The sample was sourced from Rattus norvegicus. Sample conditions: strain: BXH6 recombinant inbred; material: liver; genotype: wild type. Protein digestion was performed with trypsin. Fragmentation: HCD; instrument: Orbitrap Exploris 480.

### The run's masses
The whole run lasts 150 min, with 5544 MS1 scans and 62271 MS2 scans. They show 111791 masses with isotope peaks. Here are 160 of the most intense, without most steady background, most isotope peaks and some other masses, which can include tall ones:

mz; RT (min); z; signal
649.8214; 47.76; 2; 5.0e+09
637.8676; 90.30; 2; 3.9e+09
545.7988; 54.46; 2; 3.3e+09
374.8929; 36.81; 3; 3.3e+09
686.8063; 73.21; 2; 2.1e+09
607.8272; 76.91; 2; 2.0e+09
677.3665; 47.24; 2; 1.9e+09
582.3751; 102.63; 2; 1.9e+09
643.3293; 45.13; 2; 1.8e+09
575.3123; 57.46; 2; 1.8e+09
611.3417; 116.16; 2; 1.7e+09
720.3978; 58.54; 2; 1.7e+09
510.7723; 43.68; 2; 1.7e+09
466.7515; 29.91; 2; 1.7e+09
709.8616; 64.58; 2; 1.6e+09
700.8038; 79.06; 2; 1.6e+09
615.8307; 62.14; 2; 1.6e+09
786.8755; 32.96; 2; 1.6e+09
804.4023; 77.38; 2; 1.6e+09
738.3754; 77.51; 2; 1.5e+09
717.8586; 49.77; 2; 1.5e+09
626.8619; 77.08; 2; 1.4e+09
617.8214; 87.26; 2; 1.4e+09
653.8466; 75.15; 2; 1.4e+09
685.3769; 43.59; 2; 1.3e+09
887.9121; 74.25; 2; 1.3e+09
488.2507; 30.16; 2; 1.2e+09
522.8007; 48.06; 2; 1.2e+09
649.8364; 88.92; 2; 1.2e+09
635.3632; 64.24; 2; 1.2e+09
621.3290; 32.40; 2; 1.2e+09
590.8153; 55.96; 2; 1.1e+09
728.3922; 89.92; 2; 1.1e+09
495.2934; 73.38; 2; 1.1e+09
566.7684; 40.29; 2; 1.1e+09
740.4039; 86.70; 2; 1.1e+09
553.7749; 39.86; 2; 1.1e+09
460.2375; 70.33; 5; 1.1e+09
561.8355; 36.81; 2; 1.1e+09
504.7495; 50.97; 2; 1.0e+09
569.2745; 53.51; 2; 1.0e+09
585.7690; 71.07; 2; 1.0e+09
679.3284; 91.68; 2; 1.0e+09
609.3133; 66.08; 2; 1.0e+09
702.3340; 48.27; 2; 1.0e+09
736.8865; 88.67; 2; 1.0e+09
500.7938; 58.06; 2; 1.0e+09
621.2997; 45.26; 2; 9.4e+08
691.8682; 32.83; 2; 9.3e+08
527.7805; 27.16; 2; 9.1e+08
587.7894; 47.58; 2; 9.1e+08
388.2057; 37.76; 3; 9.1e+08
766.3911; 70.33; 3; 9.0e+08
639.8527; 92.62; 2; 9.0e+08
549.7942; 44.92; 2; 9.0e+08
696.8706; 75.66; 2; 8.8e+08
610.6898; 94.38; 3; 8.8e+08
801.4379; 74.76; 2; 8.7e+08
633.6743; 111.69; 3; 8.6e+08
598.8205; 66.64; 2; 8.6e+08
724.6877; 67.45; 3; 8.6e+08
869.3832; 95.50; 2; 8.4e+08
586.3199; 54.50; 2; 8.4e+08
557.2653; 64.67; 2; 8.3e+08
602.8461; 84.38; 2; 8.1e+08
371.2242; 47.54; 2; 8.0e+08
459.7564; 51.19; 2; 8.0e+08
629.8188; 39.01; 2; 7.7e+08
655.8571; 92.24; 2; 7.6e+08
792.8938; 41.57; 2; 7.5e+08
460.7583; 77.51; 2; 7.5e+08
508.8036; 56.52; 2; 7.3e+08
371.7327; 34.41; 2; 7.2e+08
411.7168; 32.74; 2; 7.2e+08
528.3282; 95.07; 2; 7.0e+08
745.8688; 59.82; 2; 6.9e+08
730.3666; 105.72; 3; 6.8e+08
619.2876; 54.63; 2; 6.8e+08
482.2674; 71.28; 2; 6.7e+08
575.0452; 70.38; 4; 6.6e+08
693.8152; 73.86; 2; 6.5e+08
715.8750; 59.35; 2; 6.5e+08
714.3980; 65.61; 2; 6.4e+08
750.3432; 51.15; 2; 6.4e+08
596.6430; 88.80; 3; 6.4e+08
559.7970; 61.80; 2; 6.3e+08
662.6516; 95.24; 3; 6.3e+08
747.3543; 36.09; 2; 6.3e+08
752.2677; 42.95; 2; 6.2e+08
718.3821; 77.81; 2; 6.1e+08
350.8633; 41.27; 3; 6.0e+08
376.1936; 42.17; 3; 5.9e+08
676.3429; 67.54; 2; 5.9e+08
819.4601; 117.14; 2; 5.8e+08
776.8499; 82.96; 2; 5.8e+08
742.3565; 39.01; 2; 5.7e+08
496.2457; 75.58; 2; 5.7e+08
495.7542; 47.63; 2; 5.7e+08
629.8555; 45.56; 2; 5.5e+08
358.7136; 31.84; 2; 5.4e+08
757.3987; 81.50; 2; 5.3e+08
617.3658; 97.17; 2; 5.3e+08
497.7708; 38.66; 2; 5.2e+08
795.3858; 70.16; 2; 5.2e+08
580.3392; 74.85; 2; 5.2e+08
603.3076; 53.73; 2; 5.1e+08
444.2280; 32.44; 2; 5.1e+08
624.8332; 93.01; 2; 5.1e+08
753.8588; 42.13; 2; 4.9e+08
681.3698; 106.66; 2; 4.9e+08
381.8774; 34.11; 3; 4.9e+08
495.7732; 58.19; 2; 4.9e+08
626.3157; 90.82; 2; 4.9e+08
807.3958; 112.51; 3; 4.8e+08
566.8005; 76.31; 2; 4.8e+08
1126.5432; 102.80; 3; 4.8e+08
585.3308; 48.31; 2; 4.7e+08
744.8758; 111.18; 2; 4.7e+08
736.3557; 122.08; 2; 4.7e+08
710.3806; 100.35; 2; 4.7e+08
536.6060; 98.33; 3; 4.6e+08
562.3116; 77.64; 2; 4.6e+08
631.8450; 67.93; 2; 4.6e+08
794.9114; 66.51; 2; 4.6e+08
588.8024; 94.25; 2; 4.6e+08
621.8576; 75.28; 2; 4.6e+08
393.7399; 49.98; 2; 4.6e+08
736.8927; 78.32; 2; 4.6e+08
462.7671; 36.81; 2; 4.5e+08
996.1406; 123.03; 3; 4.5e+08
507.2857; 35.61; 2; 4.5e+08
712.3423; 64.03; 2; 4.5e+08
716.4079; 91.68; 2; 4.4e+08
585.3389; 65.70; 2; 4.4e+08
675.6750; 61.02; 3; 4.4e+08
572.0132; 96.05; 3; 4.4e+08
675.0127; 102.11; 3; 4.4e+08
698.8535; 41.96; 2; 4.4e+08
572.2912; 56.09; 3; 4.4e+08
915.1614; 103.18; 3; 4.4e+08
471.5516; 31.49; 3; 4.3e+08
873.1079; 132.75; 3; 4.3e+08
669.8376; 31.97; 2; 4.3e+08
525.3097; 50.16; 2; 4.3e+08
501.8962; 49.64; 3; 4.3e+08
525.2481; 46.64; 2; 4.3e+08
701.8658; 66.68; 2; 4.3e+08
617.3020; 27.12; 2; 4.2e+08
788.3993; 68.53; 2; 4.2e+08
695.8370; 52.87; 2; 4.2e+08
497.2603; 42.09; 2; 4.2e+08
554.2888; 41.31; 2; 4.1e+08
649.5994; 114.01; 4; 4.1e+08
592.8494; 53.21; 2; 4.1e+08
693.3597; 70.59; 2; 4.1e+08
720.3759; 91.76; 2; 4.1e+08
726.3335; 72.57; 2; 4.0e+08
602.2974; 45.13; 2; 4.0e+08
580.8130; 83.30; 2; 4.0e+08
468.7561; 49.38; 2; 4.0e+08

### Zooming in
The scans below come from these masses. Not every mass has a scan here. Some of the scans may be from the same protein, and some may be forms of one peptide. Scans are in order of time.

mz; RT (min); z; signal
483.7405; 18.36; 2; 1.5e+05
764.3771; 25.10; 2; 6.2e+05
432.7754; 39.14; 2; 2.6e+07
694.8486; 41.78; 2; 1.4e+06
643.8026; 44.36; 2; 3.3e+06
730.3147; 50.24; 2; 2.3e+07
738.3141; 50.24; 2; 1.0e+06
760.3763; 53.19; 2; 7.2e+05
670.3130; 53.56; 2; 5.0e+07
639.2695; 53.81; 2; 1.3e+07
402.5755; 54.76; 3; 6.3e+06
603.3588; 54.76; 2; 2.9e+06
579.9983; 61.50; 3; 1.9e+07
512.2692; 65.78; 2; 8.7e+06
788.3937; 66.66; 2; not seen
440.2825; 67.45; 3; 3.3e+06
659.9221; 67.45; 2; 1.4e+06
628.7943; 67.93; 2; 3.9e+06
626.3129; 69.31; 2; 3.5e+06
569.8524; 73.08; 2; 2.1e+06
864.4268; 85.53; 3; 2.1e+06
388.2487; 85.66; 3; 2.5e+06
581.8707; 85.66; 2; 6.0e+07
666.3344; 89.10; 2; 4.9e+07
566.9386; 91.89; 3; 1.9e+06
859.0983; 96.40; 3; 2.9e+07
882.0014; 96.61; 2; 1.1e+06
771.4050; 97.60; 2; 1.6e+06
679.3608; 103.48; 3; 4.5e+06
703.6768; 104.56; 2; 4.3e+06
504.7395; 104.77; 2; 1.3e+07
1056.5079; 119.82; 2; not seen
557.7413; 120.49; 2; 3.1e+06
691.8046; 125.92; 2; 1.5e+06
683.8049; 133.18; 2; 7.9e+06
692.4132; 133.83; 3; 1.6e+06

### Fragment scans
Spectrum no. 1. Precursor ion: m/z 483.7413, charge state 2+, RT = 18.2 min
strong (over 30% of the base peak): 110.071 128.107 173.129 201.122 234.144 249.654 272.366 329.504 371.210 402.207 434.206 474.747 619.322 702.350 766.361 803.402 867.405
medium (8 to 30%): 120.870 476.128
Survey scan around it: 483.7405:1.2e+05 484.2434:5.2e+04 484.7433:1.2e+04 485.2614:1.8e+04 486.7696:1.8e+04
Possible identities:
1) VTM(ox)TFHSK - 0.99
From: Cysteine dioxygenase type 1 (Cdo1, P21816)
Annotated peaks:
imm. H: 110.071
a2: 173.129
b2: 201.122
y2: 234.144
y3: 371.210
y7-64^2: 402.207
y7^2: 434.206
y5: 619.322
y6: 766.361
y7-64: 803.402
y7: 867.405

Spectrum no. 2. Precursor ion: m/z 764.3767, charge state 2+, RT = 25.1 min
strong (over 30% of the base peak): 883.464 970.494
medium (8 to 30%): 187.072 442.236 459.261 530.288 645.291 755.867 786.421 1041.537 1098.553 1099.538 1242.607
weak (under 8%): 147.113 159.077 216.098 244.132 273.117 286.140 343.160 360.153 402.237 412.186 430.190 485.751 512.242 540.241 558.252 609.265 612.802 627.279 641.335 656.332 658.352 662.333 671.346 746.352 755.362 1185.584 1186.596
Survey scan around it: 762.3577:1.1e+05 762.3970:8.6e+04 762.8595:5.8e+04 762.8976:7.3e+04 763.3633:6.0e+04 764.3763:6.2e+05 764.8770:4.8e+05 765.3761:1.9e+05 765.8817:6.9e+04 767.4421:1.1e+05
Possible identities:
1) GEVGSGASPGAQAGPSAK - 0.99
From: Ubiquitin carboxyl-terminal hydrolase 19 (Usp19, Q6J1Y9)
Annotated peaks:
y1: 147.113
a2: 159.077
b2: 187.072
int(SGA): 216.098
int(VGS): 244.132
int(GSGA): 273.117
b3: 286.140
b4: 343.160
y4: 402.237
b5-18: 412.186
b5: 430.190
y10^2: 442.236
y5: 459.261
y11^2: 485.751
y6: 530.288
b7-18: 540.241
b7: 558.252
y15-18^2: 612.802
b8-18: 627.279
b8: 645.291
y7: 658.352
y16-18^2: 662.333
y16^2: 671.346
precursor-18^2: 755.362
precursor-17^2: 755.867
y9: 786.421
y10: 883.464
y11: 970.494
y12: 1041.537
y13: 1098.553
y14: 1185.584
y14 13C: 1186.596
y15: 1242.607

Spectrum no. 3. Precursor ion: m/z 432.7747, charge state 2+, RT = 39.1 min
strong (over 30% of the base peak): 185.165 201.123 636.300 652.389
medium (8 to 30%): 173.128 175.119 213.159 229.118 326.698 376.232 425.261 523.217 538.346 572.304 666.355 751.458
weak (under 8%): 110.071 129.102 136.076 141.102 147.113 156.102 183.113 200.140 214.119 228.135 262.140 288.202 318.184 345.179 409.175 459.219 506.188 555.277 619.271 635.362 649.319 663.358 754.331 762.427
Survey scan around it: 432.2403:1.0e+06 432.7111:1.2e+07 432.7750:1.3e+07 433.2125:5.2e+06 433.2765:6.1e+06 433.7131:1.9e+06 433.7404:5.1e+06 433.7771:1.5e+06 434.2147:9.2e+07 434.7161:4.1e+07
Possible identities:
1) LVNLHLR - 0.99
From: Ferritin light chain 1 (Ftl1, P02793) (or a close relative)
Annotated peaks:
imm. H: 110.071
y1: 175.119
a2: 185.165
int(NL-28): 200.140
b2: 213.159
int(VN): 214.119
int(NL): 228.135
y2: 288.202
y5-17^2: 318.184
y5^2: 326.698
y6^2: 376.232
y3: 425.261
y4: 538.346
y5-17: 635.362
y5: 652.389
y6: 751.458

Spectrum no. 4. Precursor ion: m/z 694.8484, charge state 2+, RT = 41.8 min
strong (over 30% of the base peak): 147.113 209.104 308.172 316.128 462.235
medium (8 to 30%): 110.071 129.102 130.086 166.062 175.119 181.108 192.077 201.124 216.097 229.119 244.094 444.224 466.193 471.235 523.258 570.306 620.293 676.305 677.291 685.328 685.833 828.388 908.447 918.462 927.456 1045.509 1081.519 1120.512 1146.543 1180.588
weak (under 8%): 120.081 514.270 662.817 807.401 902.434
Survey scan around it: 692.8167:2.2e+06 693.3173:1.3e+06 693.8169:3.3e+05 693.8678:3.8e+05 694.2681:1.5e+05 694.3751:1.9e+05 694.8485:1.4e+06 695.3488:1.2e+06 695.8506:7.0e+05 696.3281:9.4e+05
Possible identities:
1) VEEVNWVAWEK - 0.90
From: Transient receptor potential cation channel, subfamily V, member 2 (Trpv2, A0A0G2JSH6)
Annotated peaks:
y1-18: 129.102
y1-17: 130.086
y1: 147.113
a2: 201.124
b2: 229.119
y3-18: 444.224
y3: 462.235
int(NWVA): 471.235
precursor-18^2: 685.833
b8: 927.456

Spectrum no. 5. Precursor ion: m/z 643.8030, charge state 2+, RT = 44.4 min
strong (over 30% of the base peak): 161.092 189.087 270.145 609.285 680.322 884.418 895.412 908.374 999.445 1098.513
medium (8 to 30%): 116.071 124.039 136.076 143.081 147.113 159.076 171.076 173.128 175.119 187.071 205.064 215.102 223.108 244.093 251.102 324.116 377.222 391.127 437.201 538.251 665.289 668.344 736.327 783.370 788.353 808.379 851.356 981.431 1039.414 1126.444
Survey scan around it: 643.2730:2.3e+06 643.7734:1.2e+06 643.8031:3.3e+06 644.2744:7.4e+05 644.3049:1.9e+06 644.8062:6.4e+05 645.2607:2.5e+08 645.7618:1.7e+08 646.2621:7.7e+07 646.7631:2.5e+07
Possible identities:
1) STVDTDYQMVK - 0.99
From: Adenosine deaminase (Ada, Q920P6)
Annotated peaks:
imm. Y: 136.076
y1: 147.113
a2: 161.092
b2-18: 171.076
b2: 189.087
int(VD): 215.102
b3-18: 270.145
y3: 377.222
y5: 668.344
y6: 783.370
y7: 884.418
y8-18: 981.431
y8: 999.445
y9: 1098.513
Likely co-fragmented peptide: GEGM(ox)SQAATIC(mmts)R, 2+, precursor 643.27. Ions: y1 175.119, b2 187.071, b3 244.093, y2 324.116, b4 391.127, y3 437.201, y4 538.251, y5 609.285, y6 680.322, y7 808.379, y8 895.412

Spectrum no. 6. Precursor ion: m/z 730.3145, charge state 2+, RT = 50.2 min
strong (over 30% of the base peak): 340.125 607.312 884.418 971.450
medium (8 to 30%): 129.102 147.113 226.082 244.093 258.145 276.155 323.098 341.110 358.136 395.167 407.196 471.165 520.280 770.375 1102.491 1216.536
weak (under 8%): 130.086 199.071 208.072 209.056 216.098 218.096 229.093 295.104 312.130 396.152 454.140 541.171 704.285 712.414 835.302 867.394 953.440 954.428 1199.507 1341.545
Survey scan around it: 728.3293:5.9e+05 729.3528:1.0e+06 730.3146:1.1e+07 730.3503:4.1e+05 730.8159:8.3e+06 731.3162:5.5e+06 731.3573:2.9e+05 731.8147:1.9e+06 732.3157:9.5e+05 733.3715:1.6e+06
Possible identities:
1) ENNMSNYSLMEK - 0.99
From: Sulfotransferase 2A2 (Sult2a2, P50235)
Annotated peaks:
y1-18: 129.102
y1-17: 130.086
y1: 147.113
a2: 216.098
b2-18: 226.082
int(NN): 229.093
b2: 244.093
y2-18: 258.145
y2: 276.155
b3-18: 340.125
b3-17: 341.110
b3: 358.136
y3: 407.196
b4-18: 471.165
y4: 520.280
y5: 607.312
y6: 770.375
b7-18: 835.302
y7-17: 867.394
y7: 884.418
y8-18: 953.440
y8-17: 954.428
y8: 971.450
y9: 1102.491
y10-17: 1199.507
y10: 1216.536

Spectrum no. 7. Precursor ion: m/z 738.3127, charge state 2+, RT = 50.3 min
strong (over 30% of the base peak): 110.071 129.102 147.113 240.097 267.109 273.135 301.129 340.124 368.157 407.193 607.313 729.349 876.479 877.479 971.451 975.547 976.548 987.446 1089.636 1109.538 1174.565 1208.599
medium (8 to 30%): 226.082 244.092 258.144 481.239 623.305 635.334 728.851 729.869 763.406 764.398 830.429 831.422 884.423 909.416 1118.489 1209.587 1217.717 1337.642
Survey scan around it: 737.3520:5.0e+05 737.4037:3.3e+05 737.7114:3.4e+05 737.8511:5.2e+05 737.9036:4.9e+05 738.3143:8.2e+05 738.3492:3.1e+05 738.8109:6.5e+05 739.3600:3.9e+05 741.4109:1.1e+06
Against scan 6, this peptide measures about 16.00 Da heavier. Recurring here: scan 6's b2, y1, y3, y5, y7 and y8. Shifted by that mass: that scan's y9 to 1118.489.
Possible identities:
1) ENNM(ox)SNYSLMEK - 0.99
From: Sulfotransferase 2A2 (Sult2a2, P50235)
Annotated peaks:
y1-18: 129.102
y1: 147.113
b2-18: 226.082
b2: 244.092
y2-18: 258.144
b3-18: 340.124
y3: 407.193
y5: 607.313
y7: 884.423
y8: 971.451
y9: 1118.489

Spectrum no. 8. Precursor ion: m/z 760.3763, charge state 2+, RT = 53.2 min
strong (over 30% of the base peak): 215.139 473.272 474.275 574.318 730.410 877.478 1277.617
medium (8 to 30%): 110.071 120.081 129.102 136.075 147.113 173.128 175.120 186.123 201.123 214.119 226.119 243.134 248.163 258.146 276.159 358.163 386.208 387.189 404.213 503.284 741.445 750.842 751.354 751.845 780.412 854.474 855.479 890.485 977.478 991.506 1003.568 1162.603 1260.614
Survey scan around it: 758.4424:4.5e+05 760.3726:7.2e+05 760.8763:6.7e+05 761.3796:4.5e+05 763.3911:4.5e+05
Possible identities:
1) IEDGNNFGVAVQEK - 0.99
From: a variant or close relative of Proteasome activator complex subunit 1 (Psme1, Q63797)
Annotated peaks:
imm. F: 120.081
y1-18: 129.102
y1: 147.113
a2: 215.139
b2: 243.134
y2-18: 258.146
y2: 276.159
b3: 358.163
y3-18: 386.208
y3-17: 387.189
y3: 404.213
y4: 503.284
y5: 574.318
y7: 730.410
y8: 877.478
y9: 991.506
y11: 1162.603
y12: 1277.617

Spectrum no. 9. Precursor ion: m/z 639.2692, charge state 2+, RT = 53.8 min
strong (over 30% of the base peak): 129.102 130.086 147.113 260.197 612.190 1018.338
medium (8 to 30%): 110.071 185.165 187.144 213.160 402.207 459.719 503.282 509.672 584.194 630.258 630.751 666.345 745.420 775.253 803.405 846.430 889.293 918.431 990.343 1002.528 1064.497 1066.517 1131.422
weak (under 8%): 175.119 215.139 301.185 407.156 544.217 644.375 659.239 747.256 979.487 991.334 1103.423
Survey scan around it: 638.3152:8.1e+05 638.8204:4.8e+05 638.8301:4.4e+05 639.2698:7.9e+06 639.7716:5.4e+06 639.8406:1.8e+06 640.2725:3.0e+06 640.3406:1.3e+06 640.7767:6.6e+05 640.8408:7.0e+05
Possible identities:
1) (pyro)-QC(mmts)VDHYNEIK - 0.99
From: NADH dehydrogenase [ubiquinone] 1 alpha subcomplex subunit 10, mitochondrial (Ndufa10, Q561S0)
Annotated peaks:
imm. H: 110.071
y1-18: 129.102
y1-17: 130.086
y1: 147.113
y2: 260.197
y6^2: 402.207
int(YNE): 407.156
y7^2: 459.719
y4: 503.282
b8^2: 509.672
int(HYNE): 544.217
a5: 584.194
b5: 612.190
precursor-18^2: 630.258
precursor-17^2: 630.751
y5: 666.345
a6: 747.256
b6: 775.253
y6: 803.405
b7: 889.293
y7: 918.431
a8: 990.343
b8: 1018.338
a9: 1103.423
b9: 1131.422
Likely co-fragmented peptide: VLSSM(ox)TDAVLAR, 2+, precursor 639.84. Ions: y1 175.119, b2 213.160, y6 644.375, y7 745.420, y9 979.487, y10 1066.517

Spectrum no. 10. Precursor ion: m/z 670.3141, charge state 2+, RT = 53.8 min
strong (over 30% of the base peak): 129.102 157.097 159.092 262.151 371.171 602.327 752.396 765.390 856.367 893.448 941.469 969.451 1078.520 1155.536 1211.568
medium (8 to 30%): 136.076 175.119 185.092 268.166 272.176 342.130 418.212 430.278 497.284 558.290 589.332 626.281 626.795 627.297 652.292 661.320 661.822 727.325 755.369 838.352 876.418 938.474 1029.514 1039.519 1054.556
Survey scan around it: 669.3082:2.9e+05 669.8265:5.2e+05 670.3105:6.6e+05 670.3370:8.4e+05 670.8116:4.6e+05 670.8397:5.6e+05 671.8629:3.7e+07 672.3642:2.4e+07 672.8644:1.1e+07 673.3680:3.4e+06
Possible identities:
1) SPWIETGSGYDK - 0.99
From: Sulfotransferase 2A2 (Sult2a2, P50235)
Annotated peaks:
y1-18: 129.102
imm. Y: 136.076
a2: 157.097
imm. W: 159.092
b2: 185.092
b3: 371.171
y6: 626.281
y11^2: 626.795
y11^2 13C: 627.297
y7: 727.325
y8-18: 838.352
y8: 856.367
y9: 969.451
y10: 1155.536

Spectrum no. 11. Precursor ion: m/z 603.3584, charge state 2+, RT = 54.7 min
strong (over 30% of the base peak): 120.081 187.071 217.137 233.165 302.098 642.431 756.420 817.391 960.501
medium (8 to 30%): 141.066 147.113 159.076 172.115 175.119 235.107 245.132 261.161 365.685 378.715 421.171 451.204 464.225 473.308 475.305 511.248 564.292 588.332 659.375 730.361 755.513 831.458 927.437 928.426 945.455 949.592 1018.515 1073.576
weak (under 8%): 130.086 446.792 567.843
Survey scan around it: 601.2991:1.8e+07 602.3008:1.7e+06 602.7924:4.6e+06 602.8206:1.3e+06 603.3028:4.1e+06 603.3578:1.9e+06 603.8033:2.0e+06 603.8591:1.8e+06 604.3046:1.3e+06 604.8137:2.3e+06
Possible identities:
1) AGQGHIGLALLR - 0.90
From: Iron-sulfur cluster assembly factor IBA57, mitochondrial (Iba57, D4ADG2)
Annotated peaks:
y1: 175.119
y8^2: 446.792
b5: 451.204
y9^2: 475.305
b6: 564.292
y11^2: 567.843
y6: 642.431
y7: 755.513
y9: 949.592

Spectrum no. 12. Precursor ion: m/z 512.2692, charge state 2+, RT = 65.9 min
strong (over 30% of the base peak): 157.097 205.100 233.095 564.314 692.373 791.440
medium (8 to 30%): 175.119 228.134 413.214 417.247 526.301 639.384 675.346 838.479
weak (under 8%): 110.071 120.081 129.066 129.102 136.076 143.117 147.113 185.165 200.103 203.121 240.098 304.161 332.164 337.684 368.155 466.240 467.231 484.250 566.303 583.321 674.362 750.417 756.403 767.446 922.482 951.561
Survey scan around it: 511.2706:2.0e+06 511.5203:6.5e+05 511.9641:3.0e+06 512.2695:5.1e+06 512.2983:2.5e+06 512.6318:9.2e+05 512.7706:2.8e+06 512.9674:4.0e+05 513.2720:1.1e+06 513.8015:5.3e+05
Possible identities:
1) TMVQFLER - 0.99
From: Oxaloacetate tautomerase Fahd2a, mitochondrial (Fahd2a, B2RYW9)
Annotated peaks:
imm. F: 120.081
y1: 175.119
a2: 205.100
int(VQ): 228.134
b2: 233.095
y2: 304.161
b3: 332.164
y5-18^2: 337.684
y3: 417.247
y4: 564.314
y5-18: 674.362
y5-17: 675.346
y5: 692.373
y6: 791.440
y7: 922.482
Likely co-fragmented peptide: QQQVVIAQLLHEK, 3+, precursor 511.96. Ions: y1 147.113, y3 413.214, b4 484.250, y4 526.301, b5 583.321, y5 639.384, b7 767.446, y7 838.479, y8 951.561

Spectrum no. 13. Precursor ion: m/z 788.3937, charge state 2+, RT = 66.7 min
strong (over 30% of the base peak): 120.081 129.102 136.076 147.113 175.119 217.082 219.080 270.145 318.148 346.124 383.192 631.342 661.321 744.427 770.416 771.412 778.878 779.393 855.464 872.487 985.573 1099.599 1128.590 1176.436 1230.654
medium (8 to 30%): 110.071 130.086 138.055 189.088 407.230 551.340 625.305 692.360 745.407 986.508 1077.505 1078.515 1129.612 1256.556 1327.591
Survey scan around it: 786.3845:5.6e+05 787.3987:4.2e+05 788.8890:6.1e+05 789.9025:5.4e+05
Possible identities:
1) SEEMNLQINELQK - 0.99
From: A-kinase anchoring protein 9 (Akap9, A0A0G2K548)
Annotated peaks:
y1-18: 129.102
y1-17: 130.086
y1: 147.113
a2: 189.088
b2: 217.082
b3: 346.124
y5: 631.342
y6: 744.427
y7-17: 855.464
y7: 872.487
y8: 985.573
y10: 1230.654

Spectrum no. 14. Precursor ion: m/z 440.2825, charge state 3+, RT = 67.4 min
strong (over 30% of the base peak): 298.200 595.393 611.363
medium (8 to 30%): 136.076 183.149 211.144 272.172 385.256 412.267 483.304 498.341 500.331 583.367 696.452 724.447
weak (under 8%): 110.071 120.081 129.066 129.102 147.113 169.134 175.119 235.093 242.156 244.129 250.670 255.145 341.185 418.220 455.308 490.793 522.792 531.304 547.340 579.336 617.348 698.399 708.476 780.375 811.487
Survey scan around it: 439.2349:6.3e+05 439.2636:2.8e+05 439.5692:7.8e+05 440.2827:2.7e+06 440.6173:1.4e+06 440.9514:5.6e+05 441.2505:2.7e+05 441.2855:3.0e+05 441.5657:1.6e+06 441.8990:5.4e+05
Possible identities:
1) RALAAQLPLIPR - 0.99
From: Oxaloacetate tautomerase Fahd2a, mitochondrial (Fahd2a, B2RYW9)
Annotated peaks:
y1: 175.119
int(LP-28): 183.149
int(LP): 211.144
b5^2: 242.156
y2-17: 255.145
y2: 272.172
y5^2: 298.200
y3: 385.256
b4: 412.267
a5: 455.308
b5: 483.304
y4: 498.341
a6: 583.367
y5: 595.393
b6: 611.363
a7: 696.452
y6: 708.476
b7: 724.447

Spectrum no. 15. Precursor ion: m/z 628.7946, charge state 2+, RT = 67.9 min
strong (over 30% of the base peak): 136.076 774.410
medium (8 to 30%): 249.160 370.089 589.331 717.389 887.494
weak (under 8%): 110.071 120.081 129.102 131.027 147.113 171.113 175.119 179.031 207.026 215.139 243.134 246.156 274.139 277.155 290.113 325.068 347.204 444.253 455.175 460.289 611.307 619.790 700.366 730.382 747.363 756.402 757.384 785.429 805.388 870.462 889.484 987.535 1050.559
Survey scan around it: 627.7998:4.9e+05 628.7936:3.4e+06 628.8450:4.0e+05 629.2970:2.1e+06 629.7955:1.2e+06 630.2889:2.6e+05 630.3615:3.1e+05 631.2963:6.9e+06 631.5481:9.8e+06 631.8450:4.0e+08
Possible identities:
1) GC(mmts)YIGQELTAR - 0.99
From: Iron-sulfur cluster assembly factor IBA57, mitochondrial (Iba57, D4ADG2)
Annotated peaks:
imm. Y: 136.076
int(IG): 171.113
y1: 175.119
a2: 179.031
b2: 207.026
int(LT): 215.139
int(EL): 243.134
y2: 246.156
int(YI-28): 249.160
int(YI): 277.155
y3: 347.204
b3: 370.089
y8^2: 444.253
y4: 460.289
y5: 589.331
precursor-18^2: 619.790
y6-17: 700.366
y6: 717.389
y7-18: 756.402
y7-17: 757.384
y7: 774.410
y8-17: 870.462
y8: 887.494
y9: 1050.559

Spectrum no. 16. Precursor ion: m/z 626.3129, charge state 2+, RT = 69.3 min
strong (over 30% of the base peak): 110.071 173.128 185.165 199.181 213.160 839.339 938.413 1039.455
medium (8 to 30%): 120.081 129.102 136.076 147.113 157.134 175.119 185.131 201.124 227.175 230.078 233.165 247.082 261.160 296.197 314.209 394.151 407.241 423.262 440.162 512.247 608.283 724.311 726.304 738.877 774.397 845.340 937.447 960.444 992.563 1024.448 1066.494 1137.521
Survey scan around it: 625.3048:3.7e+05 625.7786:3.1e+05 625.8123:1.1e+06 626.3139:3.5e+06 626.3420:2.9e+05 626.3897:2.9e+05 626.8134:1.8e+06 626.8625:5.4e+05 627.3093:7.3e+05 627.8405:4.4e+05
Possible identities:
1) VITVDGNIC(mmts)SGK - 0.99
From: NADH dehydrogenase [ubiquinone] 1 alpha subcomplex subunit 10, mitochondrial (Ndufa10, Q561S0)
Annotated peaks:
y1-18: 129.102
y1: 147.113
int(TV-28): 173.128
a2: 185.165
int(TV): 201.124
b2: 213.160
b3-18: 296.197
b3: 314.209
y4: 440.162
y7: 724.311
y8: 839.339
y9: 938.413
y10: 1039.455

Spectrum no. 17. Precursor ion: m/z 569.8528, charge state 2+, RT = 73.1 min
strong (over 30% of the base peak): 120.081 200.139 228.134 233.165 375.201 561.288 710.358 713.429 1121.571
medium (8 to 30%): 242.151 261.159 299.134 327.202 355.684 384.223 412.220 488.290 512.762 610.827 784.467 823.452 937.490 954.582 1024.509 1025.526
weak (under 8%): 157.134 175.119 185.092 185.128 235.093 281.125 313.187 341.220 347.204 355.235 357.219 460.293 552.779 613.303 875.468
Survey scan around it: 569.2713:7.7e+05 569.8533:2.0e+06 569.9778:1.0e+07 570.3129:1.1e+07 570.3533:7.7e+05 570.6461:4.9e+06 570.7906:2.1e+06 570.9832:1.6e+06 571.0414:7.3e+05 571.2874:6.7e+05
Possible identities:
1) ALGLAPGVLATR - 0.90
From: Immunity-related GTPase Q (Irgq, A0ABK0M2S5)
Annotated peaks:
a2: 157.134
y1: 175.119
b2: 185.128
b3: 242.151
y3: 347.204
b4: 355.235
y7^2: 357.219
y8-17^2: 384.223
y4: 460.293
y7: 713.429
y8: 784.467
y10: 954.582
Likely co-fragmented peptide: FINLVPSNLPHEATR, 3+, precursor 569.98. Ions: b2 261.159, b3 375.201, b4 488.290, y5 613.303, y6 710.358, y8 937.490, y10 1121.571

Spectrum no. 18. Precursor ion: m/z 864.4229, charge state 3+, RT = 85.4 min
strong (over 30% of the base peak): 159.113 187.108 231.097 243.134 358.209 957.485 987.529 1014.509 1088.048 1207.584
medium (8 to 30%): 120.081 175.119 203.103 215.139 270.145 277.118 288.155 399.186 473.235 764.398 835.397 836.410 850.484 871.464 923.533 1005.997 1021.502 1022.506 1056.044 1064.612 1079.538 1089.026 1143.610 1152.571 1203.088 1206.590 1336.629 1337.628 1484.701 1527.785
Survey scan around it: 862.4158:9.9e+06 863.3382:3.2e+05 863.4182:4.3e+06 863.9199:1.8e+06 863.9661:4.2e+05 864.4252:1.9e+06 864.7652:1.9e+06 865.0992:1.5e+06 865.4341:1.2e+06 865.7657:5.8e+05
Possible identities:
1) SVTEFNGDTITNTM(ox)TLGDIVYKR - 0.90
From: Fatty acid-binding protein, liver (Fabp1, P02692)
Annotated peaks:
imm. F: 120.081
a2: 159.113
y1: 175.119
b2: 187.108
int(TE-28): 203.103
int(TI): 215.139
int(TE): 231.097
b3-18: 270.145
int(EF): 277.118
b3: 288.155
b4-18: 399.186
y13^2: 764.398
y7: 850.484
y15^2: 871.464
y17^2: 957.485
y18-17^2: 1005.997
y18^2: 1014.509
y19-64^2: 1056.044
y9: 1064.612
y19-17^2: 1079.538
y19^2: 1088.048
y20^2: 1152.571
y21^2: 1203.088
y13: 1527.785

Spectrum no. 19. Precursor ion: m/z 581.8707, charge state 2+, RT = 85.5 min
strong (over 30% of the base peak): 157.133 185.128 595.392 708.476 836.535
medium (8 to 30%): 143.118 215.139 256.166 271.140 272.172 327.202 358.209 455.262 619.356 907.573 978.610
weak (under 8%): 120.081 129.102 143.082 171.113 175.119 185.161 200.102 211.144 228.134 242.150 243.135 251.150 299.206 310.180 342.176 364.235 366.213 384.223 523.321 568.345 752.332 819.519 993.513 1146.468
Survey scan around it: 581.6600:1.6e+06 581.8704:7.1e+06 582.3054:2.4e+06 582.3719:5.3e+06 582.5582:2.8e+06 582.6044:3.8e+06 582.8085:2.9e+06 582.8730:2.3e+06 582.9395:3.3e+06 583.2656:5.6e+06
Against scan 14, the neutral mass is about 156.10 Da lighter. Recurring here: scan 14's y1, y2, y5 and y6. Moved by the same mass: scan 14's b4 to 256.166 (b3 here), b5 to 327.202 (b4 here), b6 to 455.262 (b5 here), b7 to 568.345 (b6 here).
Possible identities:
1) ALAAQLPLIPR - 0.99
From: Oxaloacetate tautomerase Fahd2a, mitochondrial (Fahd2a, B2RYW9)
Annotated peaks:
int(AA): 143.082
a2: 157.133
y1: 175.119
b2: 185.128
int(AQ): 200.102
int(LP): 211.144
int(QL): 242.150
b3: 256.166
int(AAQ): 271.140
y2: 272.172
a4: 299.206
b4: 327.202
int(LAAQ): 384.223
b5: 455.262
b6: 568.345
y5: 595.392
y6: 708.476
y7: 836.535
y8: 907.573
y9: 978.610

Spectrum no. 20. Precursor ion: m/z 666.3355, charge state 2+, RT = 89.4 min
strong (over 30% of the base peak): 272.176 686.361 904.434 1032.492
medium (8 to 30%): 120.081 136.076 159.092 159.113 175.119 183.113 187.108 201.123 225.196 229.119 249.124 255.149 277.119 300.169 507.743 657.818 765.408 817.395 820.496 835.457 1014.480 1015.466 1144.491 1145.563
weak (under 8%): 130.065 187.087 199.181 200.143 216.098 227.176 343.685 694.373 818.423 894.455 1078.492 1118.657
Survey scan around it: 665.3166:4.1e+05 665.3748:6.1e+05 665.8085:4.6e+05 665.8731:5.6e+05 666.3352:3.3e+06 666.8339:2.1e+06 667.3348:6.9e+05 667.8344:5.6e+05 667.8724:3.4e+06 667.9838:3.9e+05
Possible identities:
1) WIQSMPIWDR - 0.99
From: Sulfotransferase 2A2 (Sult2a2, P50235)
Annotated peaks:
imm. W: 159.092
y1: 175.119
int(QS): 216.098
a2: 272.176
b2: 300.169
y5^2: 343.685
y8-18^2: 507.743
precursor-17^2: 657.818
y5: 686.361
y6: 817.395
y7: 904.434
y8-18: 1014.480
y8-17: 1015.466
y8: 1032.492

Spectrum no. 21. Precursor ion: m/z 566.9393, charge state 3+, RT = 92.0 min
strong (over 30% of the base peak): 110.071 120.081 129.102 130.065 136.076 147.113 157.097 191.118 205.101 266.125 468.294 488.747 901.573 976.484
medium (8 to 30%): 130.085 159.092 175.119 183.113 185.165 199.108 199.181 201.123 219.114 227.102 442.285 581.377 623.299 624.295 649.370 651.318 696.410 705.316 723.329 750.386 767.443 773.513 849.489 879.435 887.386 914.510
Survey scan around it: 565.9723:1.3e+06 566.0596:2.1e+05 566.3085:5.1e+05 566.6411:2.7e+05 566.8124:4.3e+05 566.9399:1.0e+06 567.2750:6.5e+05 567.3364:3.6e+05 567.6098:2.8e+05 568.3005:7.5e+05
Possible identities:
1) HQPSWSPEVLELC(mmts)K - 0.99
From: Adenosine deaminase (Ada, Q920P6)
Annotated peaks:
imm. H: 110.071
y1-18: 129.102
y1-17: 130.085
y1: 147.113
imm. W: 159.092
y3^2: 205.101
b2: 266.125
y8^2: 488.747
y5: 651.318
b6-18: 705.316
y6: 750.386
y7: 879.435
y8: 976.484

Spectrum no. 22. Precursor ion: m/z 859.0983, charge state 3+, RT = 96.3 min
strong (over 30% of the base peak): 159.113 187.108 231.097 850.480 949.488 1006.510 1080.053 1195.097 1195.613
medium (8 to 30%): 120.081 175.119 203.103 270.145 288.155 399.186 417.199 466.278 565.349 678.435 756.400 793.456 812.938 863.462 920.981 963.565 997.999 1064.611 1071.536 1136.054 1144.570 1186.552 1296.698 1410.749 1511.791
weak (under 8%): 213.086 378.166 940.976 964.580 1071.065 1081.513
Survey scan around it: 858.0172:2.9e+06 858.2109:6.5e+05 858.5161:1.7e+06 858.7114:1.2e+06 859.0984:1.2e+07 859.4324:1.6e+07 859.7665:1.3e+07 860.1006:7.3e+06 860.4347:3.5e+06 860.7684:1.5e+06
Against scan 18, the neutral mass is about 15.97 Da lighter. The peaks in common include that scan's b2, b3, y1, y7 and y9. Shifted by that mass, divided by the ion's charge: that scan's y13 to 1511.791, y13^2 to 756.400, y15^2 to 863.462, y17^2 to 949.488, y18^2 to 1006.510.
Possible identities:
1) SVTEFNGDTITNTMTLGDIVYKR - 0.99
From: Fatty acid-binding protein, liver (Fabp1, P02692)
Annotated peaks:
imm. F: 120.081
a2: 159.113
y1: 175.119
b2: 187.108
int(TE-28): 203.103
int(TE-18): 213.086
int(TE): 231.097
b3-18: 270.145
b3: 288.155
int(TEF): 378.166
b4-18: 399.186
b4: 417.199
y3: 466.278
y4: 565.349
y5: 678.435
y13^2: 756.400
y6: 793.456
y14^2: 812.938
y7: 850.480
y15^2: 863.462
y16^2: 920.981
y17-17^2: 940.976
y17^2: 949.488
y8: 963.565
y18-17^2: 997.999
y18^2: 1006.510
y9: 1064.611
y19-17^2: 1071.536
y19^2: 1080.053
y20-17^2: 1136.054
y20^2: 1144.570
y21^2: 1195.097
y11: 1296.698
y12: 1410.749
y13: 1511.791

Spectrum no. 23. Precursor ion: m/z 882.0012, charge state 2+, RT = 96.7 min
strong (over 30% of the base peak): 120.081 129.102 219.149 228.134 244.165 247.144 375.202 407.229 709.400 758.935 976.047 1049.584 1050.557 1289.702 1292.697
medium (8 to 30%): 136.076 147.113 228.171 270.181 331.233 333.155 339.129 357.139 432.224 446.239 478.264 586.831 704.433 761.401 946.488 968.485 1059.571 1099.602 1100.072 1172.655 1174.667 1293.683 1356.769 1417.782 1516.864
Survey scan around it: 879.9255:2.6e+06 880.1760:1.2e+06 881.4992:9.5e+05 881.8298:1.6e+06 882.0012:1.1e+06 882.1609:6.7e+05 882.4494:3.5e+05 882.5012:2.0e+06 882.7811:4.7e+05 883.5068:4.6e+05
Possible identities:
1) FVVKDEDLILLAYPK - 0.99
From: Sulfotransferase 2A1 (Sult2a1, P15709)
Annotated peaks:
imm. F: 120.081
y1-18: 129.102
imm. Y: 136.076
y1: 147.113
a2: 219.149
int(VK): 228.171
y2: 244.165
b2: 247.144
y3: 407.229
y4: 478.264
b10^2: 586.831
y6: 704.433
y12^2: 709.400
y13^2: 758.935
b8: 946.488
b9: 1059.571
b10: 1172.655
y10: 1174.667
y11: 1289.702
b12: 1356.769
y12: 1417.782
y13: 1516.864

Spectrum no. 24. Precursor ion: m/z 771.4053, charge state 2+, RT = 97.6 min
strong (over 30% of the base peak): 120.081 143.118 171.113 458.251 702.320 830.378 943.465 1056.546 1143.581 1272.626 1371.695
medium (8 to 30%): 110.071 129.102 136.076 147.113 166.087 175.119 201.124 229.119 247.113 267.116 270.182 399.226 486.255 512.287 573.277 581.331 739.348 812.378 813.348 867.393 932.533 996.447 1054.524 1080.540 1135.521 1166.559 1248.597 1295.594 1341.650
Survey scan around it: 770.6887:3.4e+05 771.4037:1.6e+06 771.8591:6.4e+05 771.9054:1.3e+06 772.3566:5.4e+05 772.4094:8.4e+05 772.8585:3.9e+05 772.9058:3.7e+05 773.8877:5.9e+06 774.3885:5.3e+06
Possible identities:
1) AVVESLLQEDPWR - 0.99
From: Hepatocyte nuclear factor 1-alpha (Hnf1a, P15257)
Annotated peaks:
a2: 143.118
b2: 171.113
y1: 175.119
int(SL): 201.124
int(VE): 229.119
b3: 270.182
b4: 399.226
y3: 458.251
b5: 486.255
y4: 573.277
b6-18: 581.331
y5: 702.320
y6-18: 812.378
y6-17: 813.348
y6: 830.378
y7: 943.465
y8: 1056.546
y9: 1143.581
y10: 1272.626
y11: 1371.695

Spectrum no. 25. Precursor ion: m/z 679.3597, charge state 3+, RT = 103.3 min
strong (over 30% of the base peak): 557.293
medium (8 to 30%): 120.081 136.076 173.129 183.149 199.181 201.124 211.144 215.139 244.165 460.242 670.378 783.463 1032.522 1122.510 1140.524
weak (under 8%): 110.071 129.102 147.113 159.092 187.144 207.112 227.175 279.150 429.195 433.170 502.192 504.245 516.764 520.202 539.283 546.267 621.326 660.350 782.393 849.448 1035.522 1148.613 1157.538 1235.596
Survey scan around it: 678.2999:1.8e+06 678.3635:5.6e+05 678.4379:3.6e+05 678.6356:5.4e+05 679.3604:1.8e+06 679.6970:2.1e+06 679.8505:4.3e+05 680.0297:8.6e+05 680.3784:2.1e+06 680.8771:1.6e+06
Possible identities:
1) FSSSIVGPYDSIILPPESK - 0.90
From: Oxaloacetate tautomerase Fahd2a, mitochondrial (Fahd2a, B2RYW9)
Annotated peaks:
imm. F: 120.081
y1-18: 129.102
imm. Y: 136.076
y1: 147.113
int(SI-28): 173.129
int(LP-28): 183.149
int(II-28): 199.181
int(SI): 201.124
a2: 207.112
int(LP): 211.144
int(II): 227.175
y5^2: 279.150
int(GPYD): 433.170
y4: 460.242
b5-18: 504.245
y5-18: 539.283
y5: 557.293
b6: 621.326
y6: 670.378
y7: 783.463
y16-17^2: 849.448
b11-18: 1122.510
b11: 1140.524
b12-18: 1235.596

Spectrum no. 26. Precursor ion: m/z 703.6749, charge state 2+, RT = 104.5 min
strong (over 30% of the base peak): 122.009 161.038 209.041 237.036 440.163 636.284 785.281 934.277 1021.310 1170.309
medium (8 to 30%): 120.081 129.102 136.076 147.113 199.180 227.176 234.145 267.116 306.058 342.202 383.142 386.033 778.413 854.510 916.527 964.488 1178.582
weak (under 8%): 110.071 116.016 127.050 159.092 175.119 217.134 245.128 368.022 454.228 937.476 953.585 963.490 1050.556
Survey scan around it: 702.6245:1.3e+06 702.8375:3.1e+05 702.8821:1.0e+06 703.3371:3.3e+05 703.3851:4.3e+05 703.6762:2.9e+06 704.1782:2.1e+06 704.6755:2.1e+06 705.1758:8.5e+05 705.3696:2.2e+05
Possible identities:
1) SC(mmts)C(mmts)SC(mmts)C(mmts)PVGC(mmts)SK - 0.99
From: Metallothionein-1 (Mt1, P02803)
Annotated peaks:
y1-18: 129.102
y1: 147.113
a2: 209.041
y2: 234.145
b2: 237.036
b3-18: 368.022
y3: 383.142
b3: 386.033
y4: 440.163
y6: 636.284
y7: 785.281
y8: 934.277
y9: 1021.310
y10: 1170.309
Likely co-fragmented peptide: LLDVWTYELPR, 2+, precursor 702.88. Ions: y1 175.119, b2 227.176, b3 342.202, y6 778.413, y7 964.488, y9 1178.582

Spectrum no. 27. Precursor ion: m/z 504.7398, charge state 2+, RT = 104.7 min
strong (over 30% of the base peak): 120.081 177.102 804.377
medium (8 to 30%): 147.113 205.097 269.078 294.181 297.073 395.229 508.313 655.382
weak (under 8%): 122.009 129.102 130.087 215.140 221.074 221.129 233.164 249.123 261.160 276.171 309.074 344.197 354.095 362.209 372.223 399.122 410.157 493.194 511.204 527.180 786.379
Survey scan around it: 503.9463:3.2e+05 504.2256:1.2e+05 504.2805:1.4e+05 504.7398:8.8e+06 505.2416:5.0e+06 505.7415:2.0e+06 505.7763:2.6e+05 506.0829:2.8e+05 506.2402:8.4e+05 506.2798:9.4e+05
Possible identities:
1) GFC(mmts)FITFK - 0.99
From: Heterogeneous nuclear ribonucleoprotein D0 (Hnrnpd, Q9JJ54)
Annotated peaks:
imm. F: 120.081
y1-18: 129.102
y1-17: 130.087
y1: 147.113
a2: 177.102
b2: 205.097
int(IT): 215.140
int(TF-28): 221.129
int(FI-28): 233.164
int(TF): 249.123
int(FI): 261.160
int(FC(mmts)-28): 269.078
y2-18: 276.171
y2: 294.181
int(FC(mmts)): 297.073
int(FIT-18): 344.197
b3: 354.095
int(FIT): 362.209
y3: 395.229
int(C(mmts)FI): 410.157
y4: 508.313
int(C(mmts)FIT): 511.204
y5: 655.382
y6: 804.377

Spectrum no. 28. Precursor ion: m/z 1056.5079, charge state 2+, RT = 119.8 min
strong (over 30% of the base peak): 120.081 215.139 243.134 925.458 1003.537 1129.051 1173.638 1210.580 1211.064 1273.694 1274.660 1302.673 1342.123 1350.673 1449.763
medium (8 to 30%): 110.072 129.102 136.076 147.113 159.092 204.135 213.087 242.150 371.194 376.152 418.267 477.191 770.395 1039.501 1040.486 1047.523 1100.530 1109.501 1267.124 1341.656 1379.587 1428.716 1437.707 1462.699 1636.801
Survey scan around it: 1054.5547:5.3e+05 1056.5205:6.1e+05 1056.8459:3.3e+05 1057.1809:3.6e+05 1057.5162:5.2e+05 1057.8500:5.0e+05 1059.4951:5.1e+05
Possible identities:
1) PDYTWFEGIPFHAFGISK - 0.90
From: Sulfotransferase 2A1 (Sult2a1, P15709)
Annotated peaks:
imm. H: 110.072
imm. F: 120.081
y1-18: 129.102
imm. Y: 136.076
y1: 147.113
imm. W: 159.092
b2: 213.087
b3: 376.152
b4: 477.191
y9: 1003.537
precursor-18^2: 1047.523
b9: 1109.501
y11: 1173.638
y12: 1302.673
y13: 1449.763

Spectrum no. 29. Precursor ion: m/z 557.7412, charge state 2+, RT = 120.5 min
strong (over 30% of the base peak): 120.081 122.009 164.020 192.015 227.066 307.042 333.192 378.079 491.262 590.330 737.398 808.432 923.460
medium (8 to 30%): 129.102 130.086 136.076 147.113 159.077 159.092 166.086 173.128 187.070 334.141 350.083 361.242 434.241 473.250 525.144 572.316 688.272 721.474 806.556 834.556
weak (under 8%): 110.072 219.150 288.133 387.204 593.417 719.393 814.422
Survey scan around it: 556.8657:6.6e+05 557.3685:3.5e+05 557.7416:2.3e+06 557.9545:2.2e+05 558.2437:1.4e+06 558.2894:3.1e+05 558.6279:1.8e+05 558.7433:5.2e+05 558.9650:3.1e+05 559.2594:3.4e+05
Possible identities:
1) (ac)-C(mmts)DAFVGTWK - 0.99
From: Fatty acid-binding protein, adipocyte (Fabp4, P70623)
Annotated peaks:
imm. F: 120.081
y1-18: 129.102
y1-17: 130.086
y1: 147.113
int(GT): 159.077
imm. W: 159.092
a1: 164.020
int(DA): 187.070
b1: 192.015
int(TW): 288.133
b2: 307.042
y2: 333.192
int(DAF): 334.141
a3: 350.083
b3: 378.079
y3: 434.241
y4-18: 473.250
y4: 491.262
b4: 525.144
y5-18: 572.316
y5: 590.330
y6-18: 719.393
y6: 737.398
y7: 808.432
y8: 923.460

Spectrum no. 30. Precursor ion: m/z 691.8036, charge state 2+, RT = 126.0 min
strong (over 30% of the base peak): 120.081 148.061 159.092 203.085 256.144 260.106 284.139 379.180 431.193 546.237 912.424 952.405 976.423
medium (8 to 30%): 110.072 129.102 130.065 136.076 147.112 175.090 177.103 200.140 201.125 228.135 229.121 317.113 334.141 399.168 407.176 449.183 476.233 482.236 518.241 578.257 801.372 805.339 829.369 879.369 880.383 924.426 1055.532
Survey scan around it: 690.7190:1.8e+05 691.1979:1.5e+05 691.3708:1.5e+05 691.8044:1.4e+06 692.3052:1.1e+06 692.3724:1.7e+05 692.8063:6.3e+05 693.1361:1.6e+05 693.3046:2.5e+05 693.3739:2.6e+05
Possible identities:
1) MAGFPPGM(ox)FPWE - 0.98
From: Sulfotransferase 2A1 (Sult2a1, P15709) (or a close relative)
Annotated peaks:
imm. F: 120.081
y1: 148.061
imm. W: 159.092
a2: 175.090
b2: 203.085
int(PW-28): 256.144
b3: 260.106
int(PW): 284.139
y2: 334.141
a4: 379.180
int(PPGM(ox)): 399.168
b4: 407.176
y3: 431.193
int(PGM(ox)F): 449.183
int(PPGM(ox)F): 546.237
y4: 578.257
b8: 805.339
y7: 879.369
y8-64: 912.424
b9: 952.405
y8: 976.423

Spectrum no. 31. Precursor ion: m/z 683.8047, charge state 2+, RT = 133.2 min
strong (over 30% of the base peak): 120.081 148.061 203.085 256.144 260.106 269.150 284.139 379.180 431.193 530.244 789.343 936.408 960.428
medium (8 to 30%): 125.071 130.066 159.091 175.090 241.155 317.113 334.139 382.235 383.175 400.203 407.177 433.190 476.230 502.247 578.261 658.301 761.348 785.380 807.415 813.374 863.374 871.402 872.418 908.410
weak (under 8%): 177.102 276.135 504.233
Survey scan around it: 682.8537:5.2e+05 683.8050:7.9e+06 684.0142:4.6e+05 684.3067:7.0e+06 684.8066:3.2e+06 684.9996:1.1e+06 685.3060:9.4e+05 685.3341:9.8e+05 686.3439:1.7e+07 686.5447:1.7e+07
Compared with scan 30, the neutral mass is about 16.00 Da lighter. The peaks in common include that scan's b2, b3, b4, y1, y2, y3 and y4. Shifted by that mass: scan 30's b8 to 789.343, b9 to 936.408, y7 to 863.374, y8 to 960.428.
Possible identities:
1) MAGFPPGMFPWE - 0.99
From: Sulfotransferase 2A1 (Sult2a1, P15709) (or a close relative)
Annotated peaks:
imm. F: 120.081
y1: 148.061
imm. W: 159.091
a2: 175.090
b2: 203.085
int(PW-28): 256.144
b3: 260.106
int(AGF): 276.135
int(PW): 284.139
y2: 334.139
a4: 379.180
int(PPGM): 383.175
b4: 407.177
y3: 431.193
int(PGMF): 433.190
a5: 476.230
b5: 504.233
int(PPGMF): 530.244
y4: 578.261
b7: 658.301
a8: 761.348
b8: 789.343
y7: 863.374
a9: 908.410
b9: 936.408
y8: 960.428

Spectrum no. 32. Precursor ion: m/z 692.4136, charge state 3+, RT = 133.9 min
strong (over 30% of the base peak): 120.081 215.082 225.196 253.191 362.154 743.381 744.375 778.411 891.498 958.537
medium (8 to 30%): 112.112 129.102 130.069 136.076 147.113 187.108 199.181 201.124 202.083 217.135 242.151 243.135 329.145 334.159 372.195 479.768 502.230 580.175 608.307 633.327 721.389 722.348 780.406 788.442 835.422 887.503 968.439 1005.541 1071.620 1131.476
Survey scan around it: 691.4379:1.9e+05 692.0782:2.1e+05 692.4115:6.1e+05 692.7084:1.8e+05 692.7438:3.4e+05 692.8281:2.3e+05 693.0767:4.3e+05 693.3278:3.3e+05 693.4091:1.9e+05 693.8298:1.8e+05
Possible identities:
1) IAAQGFTVVAILLGLAASTMK - 0.90
From: HIG1 domain family, member 2A (Higd2a, F7FGX2)
Annotated peaks:
imm. F: 120.081
y1-18: 129.102
y1: 147.113
int(GLA): 242.151
y6: 608.307
y7: 721.389
y8: 778.411
b9: 887.503
y9: 891.498
b10: 958.537
b11: 1071.620

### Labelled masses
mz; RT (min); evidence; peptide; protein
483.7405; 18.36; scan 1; VTM(ox)TFHSK; Cdo1
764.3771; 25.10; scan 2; GEVGSGASPGAQAGPSAK; Usp19
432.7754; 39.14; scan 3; LVNLHLR; Ftl1 (or a close relative)
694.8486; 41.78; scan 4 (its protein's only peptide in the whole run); VEEVNWVAWEK; Trpv2 (rests on one peptide)
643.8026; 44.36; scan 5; STVDTDYQMVK; Ada
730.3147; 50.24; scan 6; ENNMSNYSLMEK; Sult2a2
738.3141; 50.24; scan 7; ENNM(ox)SNYSLMEK; Sult2a2
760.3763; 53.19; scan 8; IEDGNNFGVAVQEK; a variant or close relative of Psme1
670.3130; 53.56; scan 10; SPWIETGSGYDK; Sult2a2
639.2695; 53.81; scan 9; (pyro)-QC(mmts)VDHYNEIK; Ndufa10
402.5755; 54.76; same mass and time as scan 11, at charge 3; AGQGHIGLALLR; Iba57
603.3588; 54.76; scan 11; AGQGHIGLALLR; Iba57
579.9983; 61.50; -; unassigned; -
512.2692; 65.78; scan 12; TMVQFLER; Fahd2a
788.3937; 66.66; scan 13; SEEMNLQINELQK; Akap9
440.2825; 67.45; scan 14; RALAAQLPLIPR; Fahd2a
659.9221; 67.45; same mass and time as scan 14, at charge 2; RALAAQLPLIPR; Fahd2a
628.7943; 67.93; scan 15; GC(mmts)YIGQELTAR; Iba57
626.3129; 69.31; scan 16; VITVDGNIC(mmts)SGK; Ndufa10
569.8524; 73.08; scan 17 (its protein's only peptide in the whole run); ALGLAPGVLATR; Irgq (rests on one peptide)
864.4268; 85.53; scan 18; SVTEFNGDTITNTM(ox)TLGDIVYKR; Fabp1
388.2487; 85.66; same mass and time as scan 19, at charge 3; ALAAQLPLIPR; Fahd2a
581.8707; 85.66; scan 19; ALAAQLPLIPR; Fahd2a
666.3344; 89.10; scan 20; WIQSMPIWDR; Sult2a2
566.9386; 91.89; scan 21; HQPSWSPEVLELC(mmts)K; Ada
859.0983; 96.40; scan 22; SVTEFNGDTITNTMTLGDIVYKR; Fabp1
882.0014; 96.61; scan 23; FVVKDEDLILLAYPK; Sult2a1
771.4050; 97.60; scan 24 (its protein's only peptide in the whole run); AVVESLLQEDPWR; Hnf1a (rests on one peptide)
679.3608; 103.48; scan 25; FSSSIVGPYDSIILPPESK; Fahd2a
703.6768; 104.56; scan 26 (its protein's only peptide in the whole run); SC(mmts)C(mmts)SC(mmts)C(mmts)PVGC(mmts)SK; Mt1 (rests on one peptide)
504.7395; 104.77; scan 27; GFC(mmts)FITFK; Hnrnpd
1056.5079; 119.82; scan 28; PDYTWFEGIPFHAFGISK; Sult2a1
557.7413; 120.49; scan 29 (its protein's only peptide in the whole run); (ac)-C(mmts)DAFVGTWK; Fabp4 (rests on one peptide)
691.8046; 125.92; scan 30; MAGFPPGM(ox)FPWE; Sult2a1 (or a close relative)
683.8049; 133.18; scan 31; MAGFPPGMFPWE; Sult2a1 (or a close relative)
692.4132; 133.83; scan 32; IAAQGFTVVAILLGLAASTMK; Higd2a

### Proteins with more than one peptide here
- Scans 5 and 21: 2 peptides of Adenosine deaminase (Ada, Q920P6). These scans cover residues 157-170 and 302-312 of its 352 residues.
- Scans 6, 7, 10 and 20: 3 peptides of Sulfotransferase 2A2 (Sult2a2, P50235). These scans cover residues 65-86 and 225-236 of its 285 residues.
- Scans 9 and 16: 2 peptides of NADH dehydrogenase [ubiquinone] 1 alpha subcomplex subunit 10, mitochondrial (Ndufa10, Q561S0). These scans cover residues 59-70 and 182-191 of its 355 residues.
- Scans 11 and 15: 2 peptides of Iron-sulfur cluster assembly factor IBA57, mitochondrial (Iba57, D4ADG2). These scans cover residues 259-269 and 314-325 of its 358 residues.
- Scans 12, 14, 19 and 25: 4 peptides of Oxaloacetate tautomerase Fahd2a, mitochondrial (Fahd2a, B2RYW9). These scans cover residues 65-72, 82-93 and 136-154 of its 313 residues.
- Scans 23, 28, 30 and 31: 3 peptides of Sulfotransferase 2A1 (Sult2a1, P15709). These scans cover residues 2-19, 29-43 and 273-284 of its 284 residues. 1 of the peptides could also come from a close relative.